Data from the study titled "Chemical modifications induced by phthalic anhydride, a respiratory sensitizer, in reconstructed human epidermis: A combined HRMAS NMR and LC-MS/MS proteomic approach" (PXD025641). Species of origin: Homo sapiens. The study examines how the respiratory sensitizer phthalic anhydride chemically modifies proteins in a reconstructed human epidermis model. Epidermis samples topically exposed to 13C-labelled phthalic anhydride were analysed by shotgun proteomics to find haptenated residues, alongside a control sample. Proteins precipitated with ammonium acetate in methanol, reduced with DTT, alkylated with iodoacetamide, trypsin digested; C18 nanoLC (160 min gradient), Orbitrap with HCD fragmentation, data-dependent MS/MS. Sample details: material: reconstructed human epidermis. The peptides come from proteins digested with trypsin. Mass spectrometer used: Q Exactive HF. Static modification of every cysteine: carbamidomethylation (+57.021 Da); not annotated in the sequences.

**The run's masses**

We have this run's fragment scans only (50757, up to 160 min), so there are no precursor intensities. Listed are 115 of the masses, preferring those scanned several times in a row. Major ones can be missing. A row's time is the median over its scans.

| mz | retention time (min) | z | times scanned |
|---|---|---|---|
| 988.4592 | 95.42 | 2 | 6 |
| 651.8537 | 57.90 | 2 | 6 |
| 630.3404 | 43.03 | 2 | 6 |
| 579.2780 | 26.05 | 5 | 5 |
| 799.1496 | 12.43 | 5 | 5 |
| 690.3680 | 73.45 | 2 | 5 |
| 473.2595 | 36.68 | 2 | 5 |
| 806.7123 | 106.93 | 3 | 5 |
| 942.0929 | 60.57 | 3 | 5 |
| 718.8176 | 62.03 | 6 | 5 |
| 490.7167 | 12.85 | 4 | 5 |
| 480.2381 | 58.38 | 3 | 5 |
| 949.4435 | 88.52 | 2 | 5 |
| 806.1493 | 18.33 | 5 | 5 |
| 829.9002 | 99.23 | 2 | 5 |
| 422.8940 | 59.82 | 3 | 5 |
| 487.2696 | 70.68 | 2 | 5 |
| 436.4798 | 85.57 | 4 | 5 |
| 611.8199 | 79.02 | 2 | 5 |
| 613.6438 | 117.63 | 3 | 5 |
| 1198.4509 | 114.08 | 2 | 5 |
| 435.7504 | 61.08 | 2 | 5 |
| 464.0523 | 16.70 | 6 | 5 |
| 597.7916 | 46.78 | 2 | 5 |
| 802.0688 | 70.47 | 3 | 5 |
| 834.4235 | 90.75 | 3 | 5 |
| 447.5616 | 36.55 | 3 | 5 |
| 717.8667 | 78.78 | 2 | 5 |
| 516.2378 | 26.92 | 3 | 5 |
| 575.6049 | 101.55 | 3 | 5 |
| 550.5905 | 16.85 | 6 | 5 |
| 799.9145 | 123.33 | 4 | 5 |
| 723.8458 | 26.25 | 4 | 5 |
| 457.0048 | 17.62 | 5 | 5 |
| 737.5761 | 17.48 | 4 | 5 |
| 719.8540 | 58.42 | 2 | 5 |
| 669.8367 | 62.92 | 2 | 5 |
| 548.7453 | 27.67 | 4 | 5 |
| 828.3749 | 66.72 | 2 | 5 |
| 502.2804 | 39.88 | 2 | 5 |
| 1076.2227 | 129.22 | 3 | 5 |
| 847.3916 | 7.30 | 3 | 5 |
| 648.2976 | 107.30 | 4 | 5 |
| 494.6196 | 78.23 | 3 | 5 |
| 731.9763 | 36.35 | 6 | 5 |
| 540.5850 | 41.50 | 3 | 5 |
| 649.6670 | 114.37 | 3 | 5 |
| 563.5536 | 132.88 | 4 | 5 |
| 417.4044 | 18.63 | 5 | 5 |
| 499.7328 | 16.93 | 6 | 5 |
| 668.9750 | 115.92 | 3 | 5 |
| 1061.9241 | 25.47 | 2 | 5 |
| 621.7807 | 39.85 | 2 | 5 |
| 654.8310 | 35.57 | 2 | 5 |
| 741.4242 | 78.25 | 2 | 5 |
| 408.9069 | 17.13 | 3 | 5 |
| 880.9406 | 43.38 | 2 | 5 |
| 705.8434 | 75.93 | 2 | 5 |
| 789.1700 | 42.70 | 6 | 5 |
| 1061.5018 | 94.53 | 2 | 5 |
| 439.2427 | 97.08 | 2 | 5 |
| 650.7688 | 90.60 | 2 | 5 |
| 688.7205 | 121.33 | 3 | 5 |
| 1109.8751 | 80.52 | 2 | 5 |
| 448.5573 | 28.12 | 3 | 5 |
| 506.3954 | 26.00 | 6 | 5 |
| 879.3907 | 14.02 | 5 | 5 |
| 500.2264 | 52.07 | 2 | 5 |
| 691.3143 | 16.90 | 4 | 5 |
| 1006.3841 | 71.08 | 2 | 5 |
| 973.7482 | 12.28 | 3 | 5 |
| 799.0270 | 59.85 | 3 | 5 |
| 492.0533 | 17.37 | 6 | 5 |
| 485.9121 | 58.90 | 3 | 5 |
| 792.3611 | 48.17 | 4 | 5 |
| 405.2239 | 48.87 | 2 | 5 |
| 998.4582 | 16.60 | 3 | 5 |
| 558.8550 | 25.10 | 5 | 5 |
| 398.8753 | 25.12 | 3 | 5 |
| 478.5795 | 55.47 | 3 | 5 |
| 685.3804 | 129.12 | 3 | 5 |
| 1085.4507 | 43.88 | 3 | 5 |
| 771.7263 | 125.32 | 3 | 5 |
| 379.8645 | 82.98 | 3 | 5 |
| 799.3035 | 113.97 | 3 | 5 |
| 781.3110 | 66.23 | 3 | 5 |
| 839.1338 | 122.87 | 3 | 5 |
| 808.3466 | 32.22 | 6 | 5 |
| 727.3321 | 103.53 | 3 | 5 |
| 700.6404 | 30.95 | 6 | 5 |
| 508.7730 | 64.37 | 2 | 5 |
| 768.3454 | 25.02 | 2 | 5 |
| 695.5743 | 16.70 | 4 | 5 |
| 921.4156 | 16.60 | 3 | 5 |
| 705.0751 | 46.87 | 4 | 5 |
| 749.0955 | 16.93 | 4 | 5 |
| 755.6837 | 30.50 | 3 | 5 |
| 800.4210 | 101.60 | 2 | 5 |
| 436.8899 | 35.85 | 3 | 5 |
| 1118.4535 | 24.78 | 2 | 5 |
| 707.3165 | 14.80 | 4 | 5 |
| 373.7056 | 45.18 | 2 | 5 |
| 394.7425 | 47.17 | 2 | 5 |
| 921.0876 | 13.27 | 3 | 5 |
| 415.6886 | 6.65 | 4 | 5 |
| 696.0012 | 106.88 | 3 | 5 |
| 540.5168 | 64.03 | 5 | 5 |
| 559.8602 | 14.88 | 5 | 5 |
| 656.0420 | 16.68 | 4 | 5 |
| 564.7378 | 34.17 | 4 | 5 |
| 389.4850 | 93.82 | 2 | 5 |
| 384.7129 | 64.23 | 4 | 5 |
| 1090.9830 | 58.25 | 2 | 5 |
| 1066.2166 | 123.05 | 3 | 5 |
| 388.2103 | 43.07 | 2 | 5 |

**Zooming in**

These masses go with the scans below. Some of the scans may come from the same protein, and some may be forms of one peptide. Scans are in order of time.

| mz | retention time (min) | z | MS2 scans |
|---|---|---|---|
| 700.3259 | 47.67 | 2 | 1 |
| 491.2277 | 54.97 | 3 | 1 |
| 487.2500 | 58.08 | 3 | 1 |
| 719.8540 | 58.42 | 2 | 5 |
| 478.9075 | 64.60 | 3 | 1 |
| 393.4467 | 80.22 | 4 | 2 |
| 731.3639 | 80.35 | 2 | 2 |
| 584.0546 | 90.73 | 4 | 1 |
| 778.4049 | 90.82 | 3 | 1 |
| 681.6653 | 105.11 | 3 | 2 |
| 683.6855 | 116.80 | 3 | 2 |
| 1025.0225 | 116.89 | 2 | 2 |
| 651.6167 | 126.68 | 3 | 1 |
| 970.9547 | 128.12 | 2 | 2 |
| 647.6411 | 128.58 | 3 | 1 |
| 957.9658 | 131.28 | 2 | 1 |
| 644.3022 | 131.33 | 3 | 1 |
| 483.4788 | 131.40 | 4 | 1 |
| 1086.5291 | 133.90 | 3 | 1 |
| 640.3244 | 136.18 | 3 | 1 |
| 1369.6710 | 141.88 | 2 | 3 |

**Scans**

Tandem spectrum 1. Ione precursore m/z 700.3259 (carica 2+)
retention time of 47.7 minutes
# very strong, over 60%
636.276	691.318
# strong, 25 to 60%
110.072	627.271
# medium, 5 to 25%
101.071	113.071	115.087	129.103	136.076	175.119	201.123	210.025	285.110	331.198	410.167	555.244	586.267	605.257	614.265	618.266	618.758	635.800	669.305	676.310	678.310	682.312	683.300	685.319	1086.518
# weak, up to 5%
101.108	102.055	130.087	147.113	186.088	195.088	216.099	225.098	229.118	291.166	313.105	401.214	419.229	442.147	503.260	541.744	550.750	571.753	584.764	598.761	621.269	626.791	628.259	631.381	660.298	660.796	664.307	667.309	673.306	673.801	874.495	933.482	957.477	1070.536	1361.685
Candidate: EVATNSELVQSGK, carrying a potassium ion in place of a proton (+37.956 Da) at an undetermined site
Estimated confidence: likely, 65%
Peak labels:
101.071: immonium Q
101.108: immonium K
102.055: a1
129.103: y1-H2O
130.087: y1-NH3
147.113: y1
201.123: a2
229.118: b2
291.166: y3
401.214: y4-H2O
419.229: y4
541.744: y10-H2O^2+
550.750: y10^2+
586.267: y11^2+
626.791: y12-H2O^2+
631.381: y6
635.800: y12^2+
691.318: precursor-H2O^2+

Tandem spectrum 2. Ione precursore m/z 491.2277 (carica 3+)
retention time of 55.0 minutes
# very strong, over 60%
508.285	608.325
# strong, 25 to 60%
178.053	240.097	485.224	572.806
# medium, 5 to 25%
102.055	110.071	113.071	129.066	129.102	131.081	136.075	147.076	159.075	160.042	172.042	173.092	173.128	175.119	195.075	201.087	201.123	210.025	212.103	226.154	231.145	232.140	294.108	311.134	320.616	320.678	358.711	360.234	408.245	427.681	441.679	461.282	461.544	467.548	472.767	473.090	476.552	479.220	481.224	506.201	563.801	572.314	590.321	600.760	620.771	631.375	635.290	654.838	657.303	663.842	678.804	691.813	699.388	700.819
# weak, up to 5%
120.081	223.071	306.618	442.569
Candidate: ASLENSLEETKGR with a calcium ion in place of two protons (+37.947 Da) (unlocalised)
Estimated confidence: very likely, 90%
Peak labels:
102.055: immonium E
131.081: a2
159.075: b2
175.119: y1
231.145: y4^2+
232.140: y2
360.234: y3
461.282: y4
467.548: y12^3+
479.220: y8^2+
485.224: precursor-H2O^3+
572.314: y5-H2O
590.321: y5
600.760: y10^2+
620.771: b11^2+
657.303: y11^2+
691.813: y12-H2O^2+
700.819: y12^2+

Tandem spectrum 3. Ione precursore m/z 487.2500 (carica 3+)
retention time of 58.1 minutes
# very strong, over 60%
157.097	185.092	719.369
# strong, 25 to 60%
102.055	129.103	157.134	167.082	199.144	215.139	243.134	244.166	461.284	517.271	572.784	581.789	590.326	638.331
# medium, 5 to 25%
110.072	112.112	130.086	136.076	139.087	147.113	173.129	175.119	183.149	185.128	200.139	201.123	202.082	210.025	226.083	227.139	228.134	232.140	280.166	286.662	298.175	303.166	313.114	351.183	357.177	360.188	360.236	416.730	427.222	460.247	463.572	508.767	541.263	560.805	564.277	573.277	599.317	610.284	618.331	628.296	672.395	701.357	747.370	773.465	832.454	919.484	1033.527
Relative to scan 2, this peptide measures about 11.93 Da lighter. Recurring here: scan 2's y1, y2, y3, y4 and y5.
Candidate: (+26.02)-ASLENSLEETKGR
Estimated confidence: very likely, 90%
Peak labels:
102.055: immonium E
157.097: a2
167.082: b2-H2O
173.129: int. SL-CO
175.119: y1
185.092: b2
201.123: int. SL
202.082: int. NS
215.139: int. LE-CO
232.140: y2
243.134: int. LE
280.166: b3-H2O
286.662: y5-H2O^2+
298.175: b3
351.183: y6-H2O^2+
357.177: int. LEN
360.188: y6^2+
360.236: y3
416.730: y7^2+
427.222: b4
460.247: y8^2+
461.284: y4
517.271: y9^2+
541.263: b5
572.784: y10-H2O^2+
573.277: y10-NH3^2+
581.789: y10^2+
590.326: y5
610.284: b6-H2O
628.296: b6
638.331: y11^2+
701.357: y6-H2O
719.369: y6
832.454: y7
919.484: y8
1033.527: y9

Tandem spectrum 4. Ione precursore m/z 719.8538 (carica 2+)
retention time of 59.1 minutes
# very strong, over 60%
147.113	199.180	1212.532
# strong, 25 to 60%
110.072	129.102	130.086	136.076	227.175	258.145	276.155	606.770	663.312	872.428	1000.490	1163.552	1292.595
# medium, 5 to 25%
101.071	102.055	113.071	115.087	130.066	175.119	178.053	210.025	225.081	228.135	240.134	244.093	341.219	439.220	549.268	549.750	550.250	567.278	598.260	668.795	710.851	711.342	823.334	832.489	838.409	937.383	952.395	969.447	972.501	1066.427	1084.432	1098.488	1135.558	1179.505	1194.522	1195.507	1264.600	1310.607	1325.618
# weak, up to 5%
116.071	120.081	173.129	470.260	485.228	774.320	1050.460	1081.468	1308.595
Candidate: ILNEMRDQYEK
Estimated confidence: near certain, 99%
Peak labels:
101.071: immonium Q
102.055: immonium E
129.102: y1-H2O
130.086: y1-NH3
136.076: immonium Y
147.113: y1
199.180: a2
227.175: b2
228.135: int. LN
244.093: int. NE
258.145: y2-H2O
276.155: y2
341.219: b3
439.220: y3
470.260: b4
485.228: y7^2+
549.268: y4-H2O
549.750: y8^2+
550.250: y4-NH3
567.278: y4
598.260: y9-NH3^2+
606.770: y9^2+
663.312: y10^2+
710.851: precursor-H2O^2+
711.342: precursor-NH3^2+
838.409: y6
872.428: b7
969.447: y7
1000.490: b8
1081.468: y8-NH3
1098.488: y8
1135.558: a9
1163.552: b9
1194.522: y9-H2O
1195.507: y9-NH3
1212.532: y9
1264.600: a10
1292.595: b10
1308.595: y10-NH3
1325.618: y10

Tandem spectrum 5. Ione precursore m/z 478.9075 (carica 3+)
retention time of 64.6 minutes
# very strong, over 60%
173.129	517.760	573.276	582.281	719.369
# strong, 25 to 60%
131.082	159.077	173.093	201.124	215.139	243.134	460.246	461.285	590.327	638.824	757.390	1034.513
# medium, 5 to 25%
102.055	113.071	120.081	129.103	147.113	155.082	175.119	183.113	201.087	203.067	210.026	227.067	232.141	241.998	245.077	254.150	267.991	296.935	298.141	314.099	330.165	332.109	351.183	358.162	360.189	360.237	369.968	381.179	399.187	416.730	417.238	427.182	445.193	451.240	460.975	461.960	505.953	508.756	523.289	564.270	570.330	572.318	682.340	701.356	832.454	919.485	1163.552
Against scan 3, this peptide measures about 25.03 Da lighter. The peaks in common include that scan's y4, y5, y6, y6^2+, y7, y7^2+, y8 and y8^2+.
Candidate: ASLEN(+0.98)SLEETKGR
Estimated confidence: near certain, 99%
Peak labels:
102.055: immonium E
131.082: a2
159.077: b2
173.129: int. SL-CO
175.119: y1
183.113: int. SL-H2O
201.124: int. SL
203.067: int. N(+0.98)S
215.139: int. LE-CO
227.067: int. EN(+0.98)-H2O
232.141: y2
243.134: int. LE
245.077: int. EN(+0.98)
254.150: b3-H2O
314.099: int. EN(+0.98)S-H2O
330.165: int. SLE
332.109: int. EN(+0.98)S
351.183: y6-H2O^2+
358.162: int. LEN(+0.98)
360.189: y6^2+
360.237: y3
416.730: y7^2+
445.193: int. SLEN(+0.98)
451.240: y8-H2O^2+
460.246: y8^2+
461.285: y4
508.756: y9-H2O^2+
517.760: y9^2+
572.318: y5-H2O
573.276: y10-H2O^2+
582.281: y10^2+
590.327: y5
638.824: y11^2+
682.340: y12^2+
701.356: y6-H2O
719.369: y6
832.454: y7
919.485: y8
1034.513: y9
1163.552: y10

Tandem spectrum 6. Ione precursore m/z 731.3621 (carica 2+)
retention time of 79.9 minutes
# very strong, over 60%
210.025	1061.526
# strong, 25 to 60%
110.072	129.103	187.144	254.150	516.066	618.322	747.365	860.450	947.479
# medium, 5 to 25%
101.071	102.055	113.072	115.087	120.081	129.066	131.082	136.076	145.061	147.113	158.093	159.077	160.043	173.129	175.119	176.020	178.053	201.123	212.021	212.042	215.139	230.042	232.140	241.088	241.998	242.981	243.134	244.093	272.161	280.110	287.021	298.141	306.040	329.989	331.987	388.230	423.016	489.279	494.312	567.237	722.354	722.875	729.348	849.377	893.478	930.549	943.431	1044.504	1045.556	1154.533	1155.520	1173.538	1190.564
Against scan 2, the neutral mass is about 9.95 Da lighter. The peaks in common include scan 2's b2, y1 and y2.
Candidate: ASLENSLEETK(+27.99)GR
Estimated confidence: very likely, 90%
Peak labels:
102.055: immonium E
131.082: a2
158.093: y1-NH3
159.077: b2
175.119: y1
232.140: y2
254.150: b3-H2O
272.161: b3
388.230: y3
489.279: y4
618.322: y5
722.354: precursor-H2O^2+
729.348: y6-H2O
747.365: y6
860.450: y7
947.479: y8
1044.504: y9-NH3
1061.526: y9
1173.538: y10-NH3
1190.564: y10

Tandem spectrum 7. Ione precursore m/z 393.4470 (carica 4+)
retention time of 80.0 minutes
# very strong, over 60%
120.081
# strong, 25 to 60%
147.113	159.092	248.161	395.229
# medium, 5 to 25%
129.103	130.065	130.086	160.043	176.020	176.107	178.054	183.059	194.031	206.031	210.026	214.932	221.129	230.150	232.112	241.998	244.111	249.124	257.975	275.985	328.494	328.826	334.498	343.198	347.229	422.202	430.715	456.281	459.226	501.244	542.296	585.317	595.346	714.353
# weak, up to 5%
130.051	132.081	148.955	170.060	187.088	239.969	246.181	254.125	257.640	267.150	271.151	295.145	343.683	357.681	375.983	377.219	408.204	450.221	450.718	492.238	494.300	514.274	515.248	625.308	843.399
Candidate: NRKDAEEWFFTK
Estimated confidence: near certain, 99%
Peak labels:
120.081: immonium F
129.103: y1-H2O
130.086: y1-NH3
147.113: y1
159.092: immonium W
230.150: y2-H2O
248.161: y2
249.124: b4-NH3^2+
254.125: b2-NH3
257.640: b4^2+
267.150: int. FF-CO
271.151: b2
295.145: int. FF
357.681: b6^2+
377.219: y3-H2O
395.229: y3
422.202: b7^2+
514.274: b4
542.296: y4
714.353: b6
843.399: b7

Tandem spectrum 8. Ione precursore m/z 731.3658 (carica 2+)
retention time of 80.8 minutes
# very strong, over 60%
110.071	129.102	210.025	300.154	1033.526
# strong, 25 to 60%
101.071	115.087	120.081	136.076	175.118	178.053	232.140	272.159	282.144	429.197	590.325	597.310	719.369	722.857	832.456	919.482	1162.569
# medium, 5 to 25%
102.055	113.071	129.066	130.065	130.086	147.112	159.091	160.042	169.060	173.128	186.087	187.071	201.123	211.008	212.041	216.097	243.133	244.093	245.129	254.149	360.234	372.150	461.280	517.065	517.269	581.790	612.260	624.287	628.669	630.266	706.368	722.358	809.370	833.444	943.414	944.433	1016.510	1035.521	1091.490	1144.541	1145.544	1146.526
Against scan 3, the neutral mass is about 1.99 Da heavier. Shared peaks include scan 3's y4, y5, y6, y7, y8, y9, y9^2+ and y10^2+.
Candidate: (+27.99)-ASLENSLEETKGR
Estimated confidence: very likely, 85%
Peak labels:
102.055: immonium E
169.060: b2-H2O
173.128: int. SL-CO
175.118: y1
187.071: b2
201.123: int. SL
216.097: int. EN-CO
232.140: y2
243.133: int. LE
244.093: int. EN
272.159: a3
282.144: b3-H2O
300.154: b3
360.234: y3
429.197: b4
461.280: y4
517.269: y9^2+
581.790: y10^2+
590.325: y5
612.260: b6-H2O
630.266: b6
719.369: y6
722.358: precursor-H2O^2+
832.456: y7
919.482: y8
1033.526: y9
1145.544: y10-NH3
1162.569: y10

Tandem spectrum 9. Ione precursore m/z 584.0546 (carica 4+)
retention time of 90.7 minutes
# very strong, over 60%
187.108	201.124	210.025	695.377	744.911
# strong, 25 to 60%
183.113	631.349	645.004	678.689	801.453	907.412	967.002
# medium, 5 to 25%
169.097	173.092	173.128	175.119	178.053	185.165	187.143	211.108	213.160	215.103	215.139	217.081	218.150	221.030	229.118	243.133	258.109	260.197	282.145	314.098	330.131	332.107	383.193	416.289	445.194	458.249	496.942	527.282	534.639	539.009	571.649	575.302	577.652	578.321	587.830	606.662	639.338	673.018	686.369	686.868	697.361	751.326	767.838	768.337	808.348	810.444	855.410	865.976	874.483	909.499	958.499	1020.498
Candidate: EVATN(+0.98)SELVQSGKSEISELRR
Estimated confidence: very likely, 95%
Peak labels:
173.092: int. AT
175.119: y1
185.165: int. LV-CO
201.124: a2
211.108: b2-H2O
213.160: int. LV
215.139: int. EL-CO
217.081: int. TN(+0.98)
229.118: b2
243.133: int. EL
282.145: b3-H2O
314.098: int. N(+0.98)SE-H2O
332.107: int. N(+0.98)SE
383.193: b4-H2O
445.194: int. N(+0.98)SEL
496.942: y13^3+
534.639: y14^3+
577.652: y15^3+
587.830: y10^2+
606.662: y16^3+
631.349: y11^2+
645.004: y17^3+
678.689: y18^3+
686.369: y12-H2O^2+
686.868: y12-NH3^2+
695.377: y12^2+
744.911: y13^2+
801.453: y14^2+
865.976: y15^2+
909.499: y16^2+
958.499: y17-NH3^2+
967.002: y17^2+

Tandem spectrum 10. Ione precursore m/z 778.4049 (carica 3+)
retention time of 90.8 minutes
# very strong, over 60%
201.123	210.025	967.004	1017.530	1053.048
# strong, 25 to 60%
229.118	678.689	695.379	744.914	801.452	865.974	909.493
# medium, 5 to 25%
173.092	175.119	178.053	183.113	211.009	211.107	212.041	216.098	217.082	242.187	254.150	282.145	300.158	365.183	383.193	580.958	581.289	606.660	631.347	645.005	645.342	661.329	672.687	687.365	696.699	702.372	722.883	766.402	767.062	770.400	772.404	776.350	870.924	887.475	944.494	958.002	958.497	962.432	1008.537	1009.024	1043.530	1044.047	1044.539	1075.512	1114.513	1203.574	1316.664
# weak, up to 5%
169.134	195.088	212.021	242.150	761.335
Same neutral mass as scan 9, at another charge and at about the same time. The peaks in common include scan 9's y11^2+, y12^2+, y13^2+, y14^2+, y15^2+, y16^2+, y17^2+ and y18^3+.
Candidate: EVATN(+0.98)SELVQSGKSEISELRR
Estimated confidence: near certain, 99%
Peak labels:
173.092: int. AT
175.119: y1
201.123: a2
211.107: b2-H2O
216.098: int. QS
217.082: int. TN(+0.98)
229.118: b2
282.145: b3-H2O
300.158: b3
383.193: b4-H2O
631.347: y11^2+
678.689: y18^3+
695.379: y12^2+
702.372: y19^3+
744.914: y13^2+
772.404: precursor-H2O^3+
801.452: y14^2+
865.974: y15^2+
909.493: y16^2+
958.002: y17-H2O^2+
958.497: y17-NH3^2+
967.004: y17^2+
1009.024: y18-NH3^2+
1017.530: y18^2+
1044.047: y19-H2O^2+
1044.539: y19-NH3^2+
1053.048: y19^2+

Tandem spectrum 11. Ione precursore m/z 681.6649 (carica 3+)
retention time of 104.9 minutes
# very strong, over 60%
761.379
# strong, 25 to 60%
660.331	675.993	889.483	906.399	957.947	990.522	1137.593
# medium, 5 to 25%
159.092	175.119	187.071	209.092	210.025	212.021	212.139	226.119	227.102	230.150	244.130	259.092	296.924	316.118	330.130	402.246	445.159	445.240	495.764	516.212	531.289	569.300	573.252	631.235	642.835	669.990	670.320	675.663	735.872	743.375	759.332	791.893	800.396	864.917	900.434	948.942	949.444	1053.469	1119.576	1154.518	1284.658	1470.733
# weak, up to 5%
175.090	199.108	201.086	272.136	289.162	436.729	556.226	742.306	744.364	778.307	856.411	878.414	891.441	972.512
Candidate: KDAEEWFFTKTEELNR
Estimated confidence: near certain, 99%
Peak labels:
159.092: immonium W
175.119: y1
187.071: int. DA
201.086: int. AE
212.139: int. TK-H2O
226.119: b2-H2O
227.102: b2-NH3
230.150: int. TK
244.130: b2
259.092: int. EE
272.136: y2-NH3
289.162: y2
330.130: int. AEE
402.246: y3
436.729: y7-NH3^2+
445.159: int. DAEE
445.240: y7^2+
495.764: y8^2+
516.212: int. AEEW
531.289: y4
556.226: b5-NH3
569.300: y9^2+
573.252: b5
642.835: y10^2+
660.331: y5
675.663: precursor-H2O^3+
675.993: precursor-NH3^3+
735.872: y11^2+
742.306: b6-NH3
743.375: y6-H2O
759.332: b6
761.379: y6
800.396: y12^2+
856.411: y13-NH3^2+
864.917: y13^2+
889.483: y7
900.434: y14^2+
906.399: b7
948.942: y15-H2O^2+
949.444: y15-NH3^2+
957.947: y15^2+
972.512: y8-H2O
990.522: y8
1053.469: b8
1119.576: y9-H2O
1137.593: y9
1154.518: b9
1284.658: y10
1470.733: y11

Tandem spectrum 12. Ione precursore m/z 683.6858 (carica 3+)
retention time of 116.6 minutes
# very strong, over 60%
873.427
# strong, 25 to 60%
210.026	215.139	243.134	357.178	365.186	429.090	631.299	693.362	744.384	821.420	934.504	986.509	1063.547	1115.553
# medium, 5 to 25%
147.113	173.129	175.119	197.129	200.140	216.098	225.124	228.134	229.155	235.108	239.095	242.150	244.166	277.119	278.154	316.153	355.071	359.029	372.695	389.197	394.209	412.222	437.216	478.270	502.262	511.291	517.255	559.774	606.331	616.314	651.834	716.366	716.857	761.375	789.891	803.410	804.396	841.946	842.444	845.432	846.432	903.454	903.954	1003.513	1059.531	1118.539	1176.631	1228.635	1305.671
Candidate: RTMQNLEIELQSQLSMK
Estimated confidence: near certain, 99%
Peak labels:
147.113: y1
200.140: int. NL-CO
215.139: int. LE-CO
216.098: int. QS
225.124: int. LE-H2O
228.134: int. NL
242.150: int. LQ
243.134: int. LE
278.154: y2
316.153: b5^2+
357.178: int. NLE
365.186: y3
372.695: b6^2+
389.197: b3
437.216: b7^2+
478.270: y4
517.255: b4
606.331: y5
631.299: b5
693.362: y6
744.384: b6
803.410: y7-H2O
804.396: y7-NH3
821.420: y7
845.432: a7
873.427: b7
934.504: y8
986.509: b8
1063.547: y9
1115.553: b9
1176.631: y10
1228.635: b10
1305.671: y11

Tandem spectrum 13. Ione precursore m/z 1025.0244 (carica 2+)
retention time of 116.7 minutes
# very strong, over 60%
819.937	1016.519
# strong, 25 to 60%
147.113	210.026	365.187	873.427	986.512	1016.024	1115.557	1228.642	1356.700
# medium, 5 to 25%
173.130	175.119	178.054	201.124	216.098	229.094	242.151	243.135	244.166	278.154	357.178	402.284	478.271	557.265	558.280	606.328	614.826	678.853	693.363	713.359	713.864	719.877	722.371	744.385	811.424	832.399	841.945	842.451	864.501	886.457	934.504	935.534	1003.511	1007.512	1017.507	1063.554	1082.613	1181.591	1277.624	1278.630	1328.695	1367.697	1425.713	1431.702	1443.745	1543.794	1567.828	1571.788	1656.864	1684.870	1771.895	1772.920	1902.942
Same neutral mass as scan 12, in a different charge state and at about the same time. The peaks in common include that scan's y1, y2, y3, y4, y5, y6, y8 and y9.
Candidate: RTMQNLEIELQSQLSMK
Estimated confidence: near certain, 99%
Peak labels:
147.113: y1
173.130: int. LS-CO
201.124: int. LS
216.098: int. QS
242.151: int. LQ
243.135: int. LE
278.154: y2
357.178: int. NLE
365.187: y3
478.271: y4
558.280: b9^2+
606.328: y5
614.826: b10^2+
678.853: b11^2+
693.363: y6
713.359: b12-H2O^2+
713.864: b12-H2O^2+ isotope
722.371: b12^2+
744.385: b6
873.427: b7
886.457: b15^2+
934.504: y8
986.512: b8
1016.024: precursor-H2O^2+
1016.519: precursor-NH3^2+
1063.554: y9
1115.557: b9
1228.642: b10
1328.695: a11
1356.700: b11
1425.713: b12-H2O
1543.794: a13
1571.788: b13
1684.870: b14
1771.895: b15
1902.942: b16

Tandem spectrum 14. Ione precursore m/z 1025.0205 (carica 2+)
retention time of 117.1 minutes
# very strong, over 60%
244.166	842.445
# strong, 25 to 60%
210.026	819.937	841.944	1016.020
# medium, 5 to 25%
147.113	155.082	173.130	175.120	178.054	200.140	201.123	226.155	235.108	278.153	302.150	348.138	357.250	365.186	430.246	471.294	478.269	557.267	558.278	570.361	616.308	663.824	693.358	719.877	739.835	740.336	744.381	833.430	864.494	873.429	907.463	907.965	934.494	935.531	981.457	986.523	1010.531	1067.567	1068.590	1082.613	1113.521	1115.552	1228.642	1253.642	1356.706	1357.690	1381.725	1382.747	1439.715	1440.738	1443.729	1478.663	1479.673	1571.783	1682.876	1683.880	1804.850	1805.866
The same precursor as scan 13 and at about the same time. The peaks in common include that scan's b11, b13, y1, y2, y3, y4, y6 and y8.
Candidate: RTMQNLEIELQSQLSMK
Estimated confidence: very likely, 90%
Peak labels:
147.113: y1
278.153: y2
365.186: y3
478.269: y4
558.278: b9^2+
693.358: y6
744.381: b6
873.429: b7
934.494: y8
986.523: b8
1016.020: precursor-H2O^2+
1115.552: b9
1228.642: b10
1356.706: b11
1443.729: b12
1571.783: b13
Probably mixed in: FSMPGFKGEGPEVDVNLPK [z=2] - b2 235.108, y2 244.166, y3 357.250, y4 471.294, y5 570.361, b9 981.457, y10 1067.567, y12 1253.642, y13 1381.725, b14 1478.663, y16 1682.876, b17 1804.850

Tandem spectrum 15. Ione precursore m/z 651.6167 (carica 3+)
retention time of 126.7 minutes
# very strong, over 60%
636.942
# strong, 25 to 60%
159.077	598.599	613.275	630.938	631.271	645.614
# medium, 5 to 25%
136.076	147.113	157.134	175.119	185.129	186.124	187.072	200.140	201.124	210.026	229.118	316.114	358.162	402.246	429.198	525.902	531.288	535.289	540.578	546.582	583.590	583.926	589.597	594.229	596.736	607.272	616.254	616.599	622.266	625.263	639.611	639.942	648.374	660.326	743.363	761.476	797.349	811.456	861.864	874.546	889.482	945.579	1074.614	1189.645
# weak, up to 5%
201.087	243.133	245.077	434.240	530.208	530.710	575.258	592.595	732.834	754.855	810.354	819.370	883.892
Compared with scan 11, the neutral mass is about 90.14 Da lighter. The peaks in common include scan 11's y1, y3, y4, y5 and y7.
Candidate: DAEEWFFTKTEELNR with a calcium ion in place of two protons (+37.947 Da); the site is not settled
Estimated confidence: very likely, 90%
Peak labels:
159.077: a2
175.119: y1
187.072: b2
316.114: b3
402.246: y3
531.288: y4
546.582: y12^3+
589.597: y13^3+
596.736: b9^2+
613.275: y14^3+
645.614: precursor-H2O^3+
660.326: y5
743.363: y6-H2O
819.370: y12^2+
883.892: y13^2+
889.482: y7

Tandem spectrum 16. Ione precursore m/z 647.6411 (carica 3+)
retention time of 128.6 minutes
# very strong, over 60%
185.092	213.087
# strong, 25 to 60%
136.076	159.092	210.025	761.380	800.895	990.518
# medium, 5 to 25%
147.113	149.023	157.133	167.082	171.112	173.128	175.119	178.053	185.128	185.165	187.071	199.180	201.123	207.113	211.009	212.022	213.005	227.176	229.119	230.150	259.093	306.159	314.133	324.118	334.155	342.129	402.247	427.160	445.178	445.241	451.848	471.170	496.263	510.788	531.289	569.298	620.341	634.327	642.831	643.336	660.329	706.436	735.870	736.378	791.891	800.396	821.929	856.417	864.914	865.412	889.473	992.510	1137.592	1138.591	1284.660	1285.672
Against scan 15, the neutral mass is about 11.93 Da lighter. Recurring here: scan 15's y1, y3, y4, y5 and y7.
Candidate: (+26.02)-DAEEWFFTKTEELNR
Estimated confidence: very likely, 85%
Peak labels:
159.092: immonium W
175.119: y1
185.092: a2
213.087: b2
230.150: int. TK
259.093: int. EE
306.159: int. WF-CO
314.133: a3
324.118: b3-H2O
334.155: int. WF
342.129: b3
402.247: y3
445.241: y7^2+
471.170: b4
531.289: y4
569.298: y9^2+
642.831: y10^2+
660.329: y5
735.870: y11^2+
761.380: y6
800.396: y12^2+
864.914: y13^2+
889.473: y7
990.518: y8
1137.592: y9
1138.591: y9 isotope
1284.660: y10
1285.672: y10 isotope

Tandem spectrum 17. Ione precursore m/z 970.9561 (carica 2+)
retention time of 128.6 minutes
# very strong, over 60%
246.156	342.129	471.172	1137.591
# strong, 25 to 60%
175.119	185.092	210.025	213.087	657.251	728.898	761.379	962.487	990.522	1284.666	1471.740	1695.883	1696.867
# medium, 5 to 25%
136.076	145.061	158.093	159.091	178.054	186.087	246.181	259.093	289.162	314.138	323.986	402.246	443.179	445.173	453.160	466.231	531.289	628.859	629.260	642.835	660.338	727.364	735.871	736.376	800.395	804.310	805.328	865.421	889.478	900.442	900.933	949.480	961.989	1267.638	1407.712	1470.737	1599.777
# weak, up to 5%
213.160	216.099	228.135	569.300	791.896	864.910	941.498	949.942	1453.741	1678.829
Same neutral mass as scan 16, in a different charge state and at about the same time. The peaks in common include that scan's y8, y9, y9^2+, y10, y10^2+, y11^2+, y12^2+ and y13^2+.
Candidate: (+26.02)-DAEEWFFTKTEELNR
Estimated confidence: very likely, 90%
Peak labels:
158.093: y1-NH3
159.091: immonium W
175.119: y1
185.092: a2
213.087: b2
228.135: int. LN
259.093: int. EE
289.162: y2
314.138: a3
342.129: b3
402.246: y3
443.179: a4
445.173: int. EEW
453.160: b4-H2O
471.172: b4
531.289: y4
569.300: y9^2+
629.260: a5
642.835: y10^2+
657.251: b5
727.364: y11-NH3^2+
735.871: y11^2+
736.376: y11^2+ isotope
761.379: y6
800.395: y12^2+
864.910: y13^2+
889.478: y7
900.442: y14^2+
990.522: y8
1137.591: y9
1267.638: y10-NH3
1284.666: y10
1470.737: y11
1471.740: y11 isotope
1599.777: y12

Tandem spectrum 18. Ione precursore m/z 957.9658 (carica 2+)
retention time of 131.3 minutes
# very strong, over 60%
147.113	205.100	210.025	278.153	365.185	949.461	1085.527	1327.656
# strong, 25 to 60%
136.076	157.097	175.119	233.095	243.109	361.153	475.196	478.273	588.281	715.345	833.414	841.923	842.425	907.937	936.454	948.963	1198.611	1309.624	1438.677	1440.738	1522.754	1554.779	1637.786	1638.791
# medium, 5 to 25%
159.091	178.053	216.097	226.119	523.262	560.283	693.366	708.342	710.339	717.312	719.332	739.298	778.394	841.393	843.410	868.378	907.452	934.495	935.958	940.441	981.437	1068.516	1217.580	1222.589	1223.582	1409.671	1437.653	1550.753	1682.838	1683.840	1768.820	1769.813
Candidate: no peptide assigned

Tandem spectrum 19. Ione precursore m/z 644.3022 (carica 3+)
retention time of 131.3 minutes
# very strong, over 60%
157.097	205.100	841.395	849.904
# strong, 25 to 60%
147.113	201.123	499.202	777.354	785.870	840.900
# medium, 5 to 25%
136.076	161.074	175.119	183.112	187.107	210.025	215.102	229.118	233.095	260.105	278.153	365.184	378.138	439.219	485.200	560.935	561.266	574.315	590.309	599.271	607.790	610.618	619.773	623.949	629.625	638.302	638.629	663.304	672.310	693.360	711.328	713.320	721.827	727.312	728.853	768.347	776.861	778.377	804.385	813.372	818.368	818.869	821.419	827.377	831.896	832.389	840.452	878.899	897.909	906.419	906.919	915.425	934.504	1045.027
Compared with scan 14, the neutral mass is about 118.14 Da lighter. Shared peaks include that scan's y1, y2, y3, y6 and y8.
Candidate: TMQNLEIELQSQLSMK + a calcium ion in place of two protons (+37.947 Da) (site open)
Estimated confidence: very likely, 90%
Peak labels:
147.113: y1
183.112: int. LS-H2O
201.123: int. LS
205.100: a2
233.095: b2
260.105: int. MQ
278.153: y2
365.184: y3
610.618: y15^3+
638.302: precursor-H2O^3+
638.629: precursor-NH3^3+
663.304: y11-H2O^2+
672.310: y11^2+
693.360: y6
728.853: y12^2+
777.354: y13-NH3^2+
785.870: y13^2+
804.385: y7-NH3
821.419: y7
840.900: y14-H2O^2+
841.395: y14-NH3^2+
849.904: y14^2+
906.419: y15-H2O^2+
906.919: y15-NH3^2+
915.425: y15^2+
934.504: y8

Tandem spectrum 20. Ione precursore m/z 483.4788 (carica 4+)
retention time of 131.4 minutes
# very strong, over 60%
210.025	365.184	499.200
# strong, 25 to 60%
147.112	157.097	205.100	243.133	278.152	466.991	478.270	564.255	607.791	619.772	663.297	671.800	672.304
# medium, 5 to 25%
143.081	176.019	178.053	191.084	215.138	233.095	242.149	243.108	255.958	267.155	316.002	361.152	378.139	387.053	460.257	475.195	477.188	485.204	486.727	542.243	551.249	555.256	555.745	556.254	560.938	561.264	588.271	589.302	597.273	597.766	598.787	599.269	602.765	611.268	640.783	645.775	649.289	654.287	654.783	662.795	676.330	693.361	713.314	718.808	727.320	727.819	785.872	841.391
The same neutral mass and time as scan 19, whose b2, y2, y3, y6, y11^2+ and y13^2+ are here too. So this is probably the same peptide, although on its own this scan gives no match.
Candidate: no peptide assigned

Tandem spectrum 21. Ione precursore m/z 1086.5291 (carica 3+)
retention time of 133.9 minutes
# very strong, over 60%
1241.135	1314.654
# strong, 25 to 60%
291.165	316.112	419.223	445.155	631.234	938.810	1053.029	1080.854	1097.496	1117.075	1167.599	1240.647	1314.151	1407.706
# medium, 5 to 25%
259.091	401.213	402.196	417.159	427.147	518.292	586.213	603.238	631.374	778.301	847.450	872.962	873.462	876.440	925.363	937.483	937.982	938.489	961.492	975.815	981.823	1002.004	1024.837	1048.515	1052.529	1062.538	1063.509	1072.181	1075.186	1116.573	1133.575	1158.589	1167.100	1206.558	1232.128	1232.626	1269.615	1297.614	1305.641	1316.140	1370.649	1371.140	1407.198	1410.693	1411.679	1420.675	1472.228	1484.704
Candidate: DAEEWFFTKTEELNREVATNSELVQSGK
Estimated confidence: near certain, 99%
Peak labels:
259.091: int. EE
291.165: y3
316.112: b3
401.213: y4-H2O
402.196: y4-NH3
417.159: a4
419.223: y4
427.147: b4-H2O
445.155: b4
518.292: y5
603.238: a5
631.234: b5
631.374: y6
778.301: b6
847.450: y8
872.962: y16^2+
873.462: y16^2+ isotope
925.363: b7
937.483: y17^2+
937.982: y17^2+ isotope
938.489: y17^2+ 2nd isotope
961.492: y9
1002.004: y18^2+
1052.529: y19^2+
1053.029: y19^2+ isotope
1062.538: y10
1080.854: precursor-NH3^3+
1116.573: y20^2+
1117.075: y20^2+ isotope
1133.575: y11
1158.589: y21-NH3^2+
1167.100: y21^2+
1167.599: y21^2+ isotope
1232.128: y22-NH3^2+
1232.626: y22-NH3^2+ isotope
1305.641: y23-NH3^2+
1314.151: y23^2+
1370.649: b23^2+
1407.198: y24^2+

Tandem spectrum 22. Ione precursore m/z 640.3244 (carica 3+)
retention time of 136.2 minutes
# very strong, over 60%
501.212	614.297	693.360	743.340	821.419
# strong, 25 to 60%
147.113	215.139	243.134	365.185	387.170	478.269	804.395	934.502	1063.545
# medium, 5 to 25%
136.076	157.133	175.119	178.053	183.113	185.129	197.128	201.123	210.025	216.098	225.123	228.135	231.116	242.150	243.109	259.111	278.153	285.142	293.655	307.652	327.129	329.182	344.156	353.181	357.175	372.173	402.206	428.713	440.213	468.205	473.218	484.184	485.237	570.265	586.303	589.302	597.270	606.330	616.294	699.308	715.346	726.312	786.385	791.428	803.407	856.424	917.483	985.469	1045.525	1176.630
Relative to scan 19, the neutral mass is about 11.93 Da lighter. Recurring here: scan 19's y1, y2, y3, y6, y7 and y8.
Candidate: (+26.02)-TMQNLEIELQSQLSMK
Estimated confidence: likely, 75%
Peak labels:
147.113: y1
183.113: int. LS-H2O
201.123: int. LS
215.139: int. LE-CO
216.098: int. QS
225.123: int. LE-H2O
228.135: int. NL
231.116: a2
242.150: int. LQ
243.109: int. QN
243.134: int. LE
259.111: b2
278.153: y2
329.182: int. LQS
344.156: int. QSQ
357.175: int. NLE
365.185: y3
387.170: b3
402.206: y7-H2O^2+
473.218: a4
478.269: y4
484.184: b4-NH3
485.237: int. QNLE
501.212: b4
586.303: a5
589.302: y5-NH3
597.270: b5-NH3
606.330: y5
614.297: b5
693.360: y6
715.346: a6
726.312: b6-NH3
743.340: b6
803.407: y7-H2O
804.395: y7-NH3
821.419: y7
856.424: b7
917.483: y8-NH3
934.502: y8
985.469: b8
1045.525: y9-H2O
1063.545: y9
1176.630: y10

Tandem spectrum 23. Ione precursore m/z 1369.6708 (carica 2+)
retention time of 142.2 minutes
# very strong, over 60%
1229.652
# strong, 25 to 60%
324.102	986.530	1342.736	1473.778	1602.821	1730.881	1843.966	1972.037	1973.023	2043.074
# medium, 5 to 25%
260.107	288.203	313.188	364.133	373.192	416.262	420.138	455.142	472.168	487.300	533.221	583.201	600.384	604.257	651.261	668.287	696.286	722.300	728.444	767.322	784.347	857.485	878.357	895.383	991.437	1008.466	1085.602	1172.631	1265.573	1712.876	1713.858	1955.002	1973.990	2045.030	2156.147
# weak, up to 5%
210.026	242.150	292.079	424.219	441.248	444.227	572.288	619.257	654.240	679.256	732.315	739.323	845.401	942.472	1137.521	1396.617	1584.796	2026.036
Candidate: YCMQLAQIQEMIGSVEEQLAQLR
Estimated confidence: near certain, 99%
Peak labels:
242.150: int. QL
260.107: int. MQ
288.203: y2
292.079: int. CM
313.188: int. QLA
324.102: b2
373.192: int. MQL
416.262: y3
420.138: int. CMQ
441.248: int. QLAQ
444.227: int. MQLA
455.142: b3
487.300: y4
533.221: int. CMQL
583.201: b4
600.384: y5
668.287: a5
679.256: b5-NH3
696.286: b5
728.444: y6
767.322: b6
857.485: y7
878.357: b7-NH3
895.383: b7
986.530: y8
991.437: b8-NH3
1008.466: b8
1085.602: y9
1172.631: y10
1229.652: y11
1265.573: b10
1342.736: y12
1396.617: b11
1473.778: y13
1584.796: y14-H2O
1602.821: y14
1712.876: y15-H2O
1713.858: y15-NH3
1730.881: y15
1843.966: y16
1955.002: y17-NH3
1972.037: y17
2026.036: y18-NH3
2043.074: y18
2156.147: y19

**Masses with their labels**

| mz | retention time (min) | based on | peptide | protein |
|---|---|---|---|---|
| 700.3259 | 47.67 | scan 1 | EVATNSELVQSGK with a potassium ion in place of a proton (+37.956 Da) (unlocalised) (uncertain) | KRT14 (or a close relative), if the peptide is right |
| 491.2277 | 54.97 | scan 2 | ASLENSLEETKGR with a calcium ion in place of two protons (+37.947 Da); the site is not settled | KRT14 (or a close relative) |
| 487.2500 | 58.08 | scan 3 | (+26.02)-ASLENSLEETKGR | KRT14 (or a close relative) |
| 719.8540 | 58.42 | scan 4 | ILNEMRDQYEK | KRT14 (or a close relative) |
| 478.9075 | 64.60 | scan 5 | ASLEN(+0.98)SLEETKGR | KRT14 (or a close relative) |
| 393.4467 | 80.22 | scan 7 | NRKDAEEWFFTK | KRT14 (or a close relative) |
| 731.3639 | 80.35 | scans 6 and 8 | ASLENSLEETK(+27.99)GR | KRT14 (or a close relative) |
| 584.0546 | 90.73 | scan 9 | EVATN(+0.98)SELVQSGKSEISELRR | KRT14 (or a close relative) |
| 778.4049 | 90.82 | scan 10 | EVATN(+0.98)SELVQSGKSEISELRR | KRT14 (or a close relative) |
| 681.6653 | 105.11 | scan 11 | KDAEEWFFTKTEELNR | KRT14 (or a close relative) |
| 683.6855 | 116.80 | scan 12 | RTMQNLEIELQSQLSMK | KRT14 (or a close relative) |
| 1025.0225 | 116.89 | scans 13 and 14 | RTMQNLEIELQSQLSMK | KRT14 (or a close relative) |
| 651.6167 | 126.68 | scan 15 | DAEEWFFTKTEELNR with a calcium ion in place of two protons (+37.947 Da) (unlocalised) | KRT14 (or a close relative) |
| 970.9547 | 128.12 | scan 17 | (+26.02)-DAEEWFFTKTEELNR | KRT14 (or a close relative) |
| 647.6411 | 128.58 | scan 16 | (+26.02)-DAEEWFFTKTEELNR | KRT14 (or a close relative) |
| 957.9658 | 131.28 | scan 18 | no label | - |
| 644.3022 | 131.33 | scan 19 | TMQNLEIELQSQLSMK + a calcium ion in place of two protons (+37.947 Da) (site open) | KRT14 (or a close relative) |
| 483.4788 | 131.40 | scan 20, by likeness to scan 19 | TMQNLEIELQSQLSMK plus a calcium ion in place of two protons (+37.947 Da), site not determined | KRT14 (or a close relative) |
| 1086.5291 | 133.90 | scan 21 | DAEEWFFTKTEELNREVATNSELVQSGK | KRT14 (or a close relative) |
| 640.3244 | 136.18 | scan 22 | (+26.02)-TMQNLEIELQSQLSMK (uncertain) | KRT14 (or a close relative), if the peptide is right |
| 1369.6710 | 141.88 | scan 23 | YCMQLAQIQEMIGSVEEQLAQLR | KRT14 (or a close relative) |

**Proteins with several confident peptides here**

- Scans 2, 3, 4, 5, 6, 7, 8, 9, 10, 11, 12, 13, 14, 15, 16, 17, 19, 21 and 23: 10 peptides of Keratin, type I cytoskeletal 14 (KRT14, P02533). These scans cover residues 283-293 and 298-388 of its 472 residues. 3 of the peptides could also come from a close relative. Scans 1 and 22 may belong here too.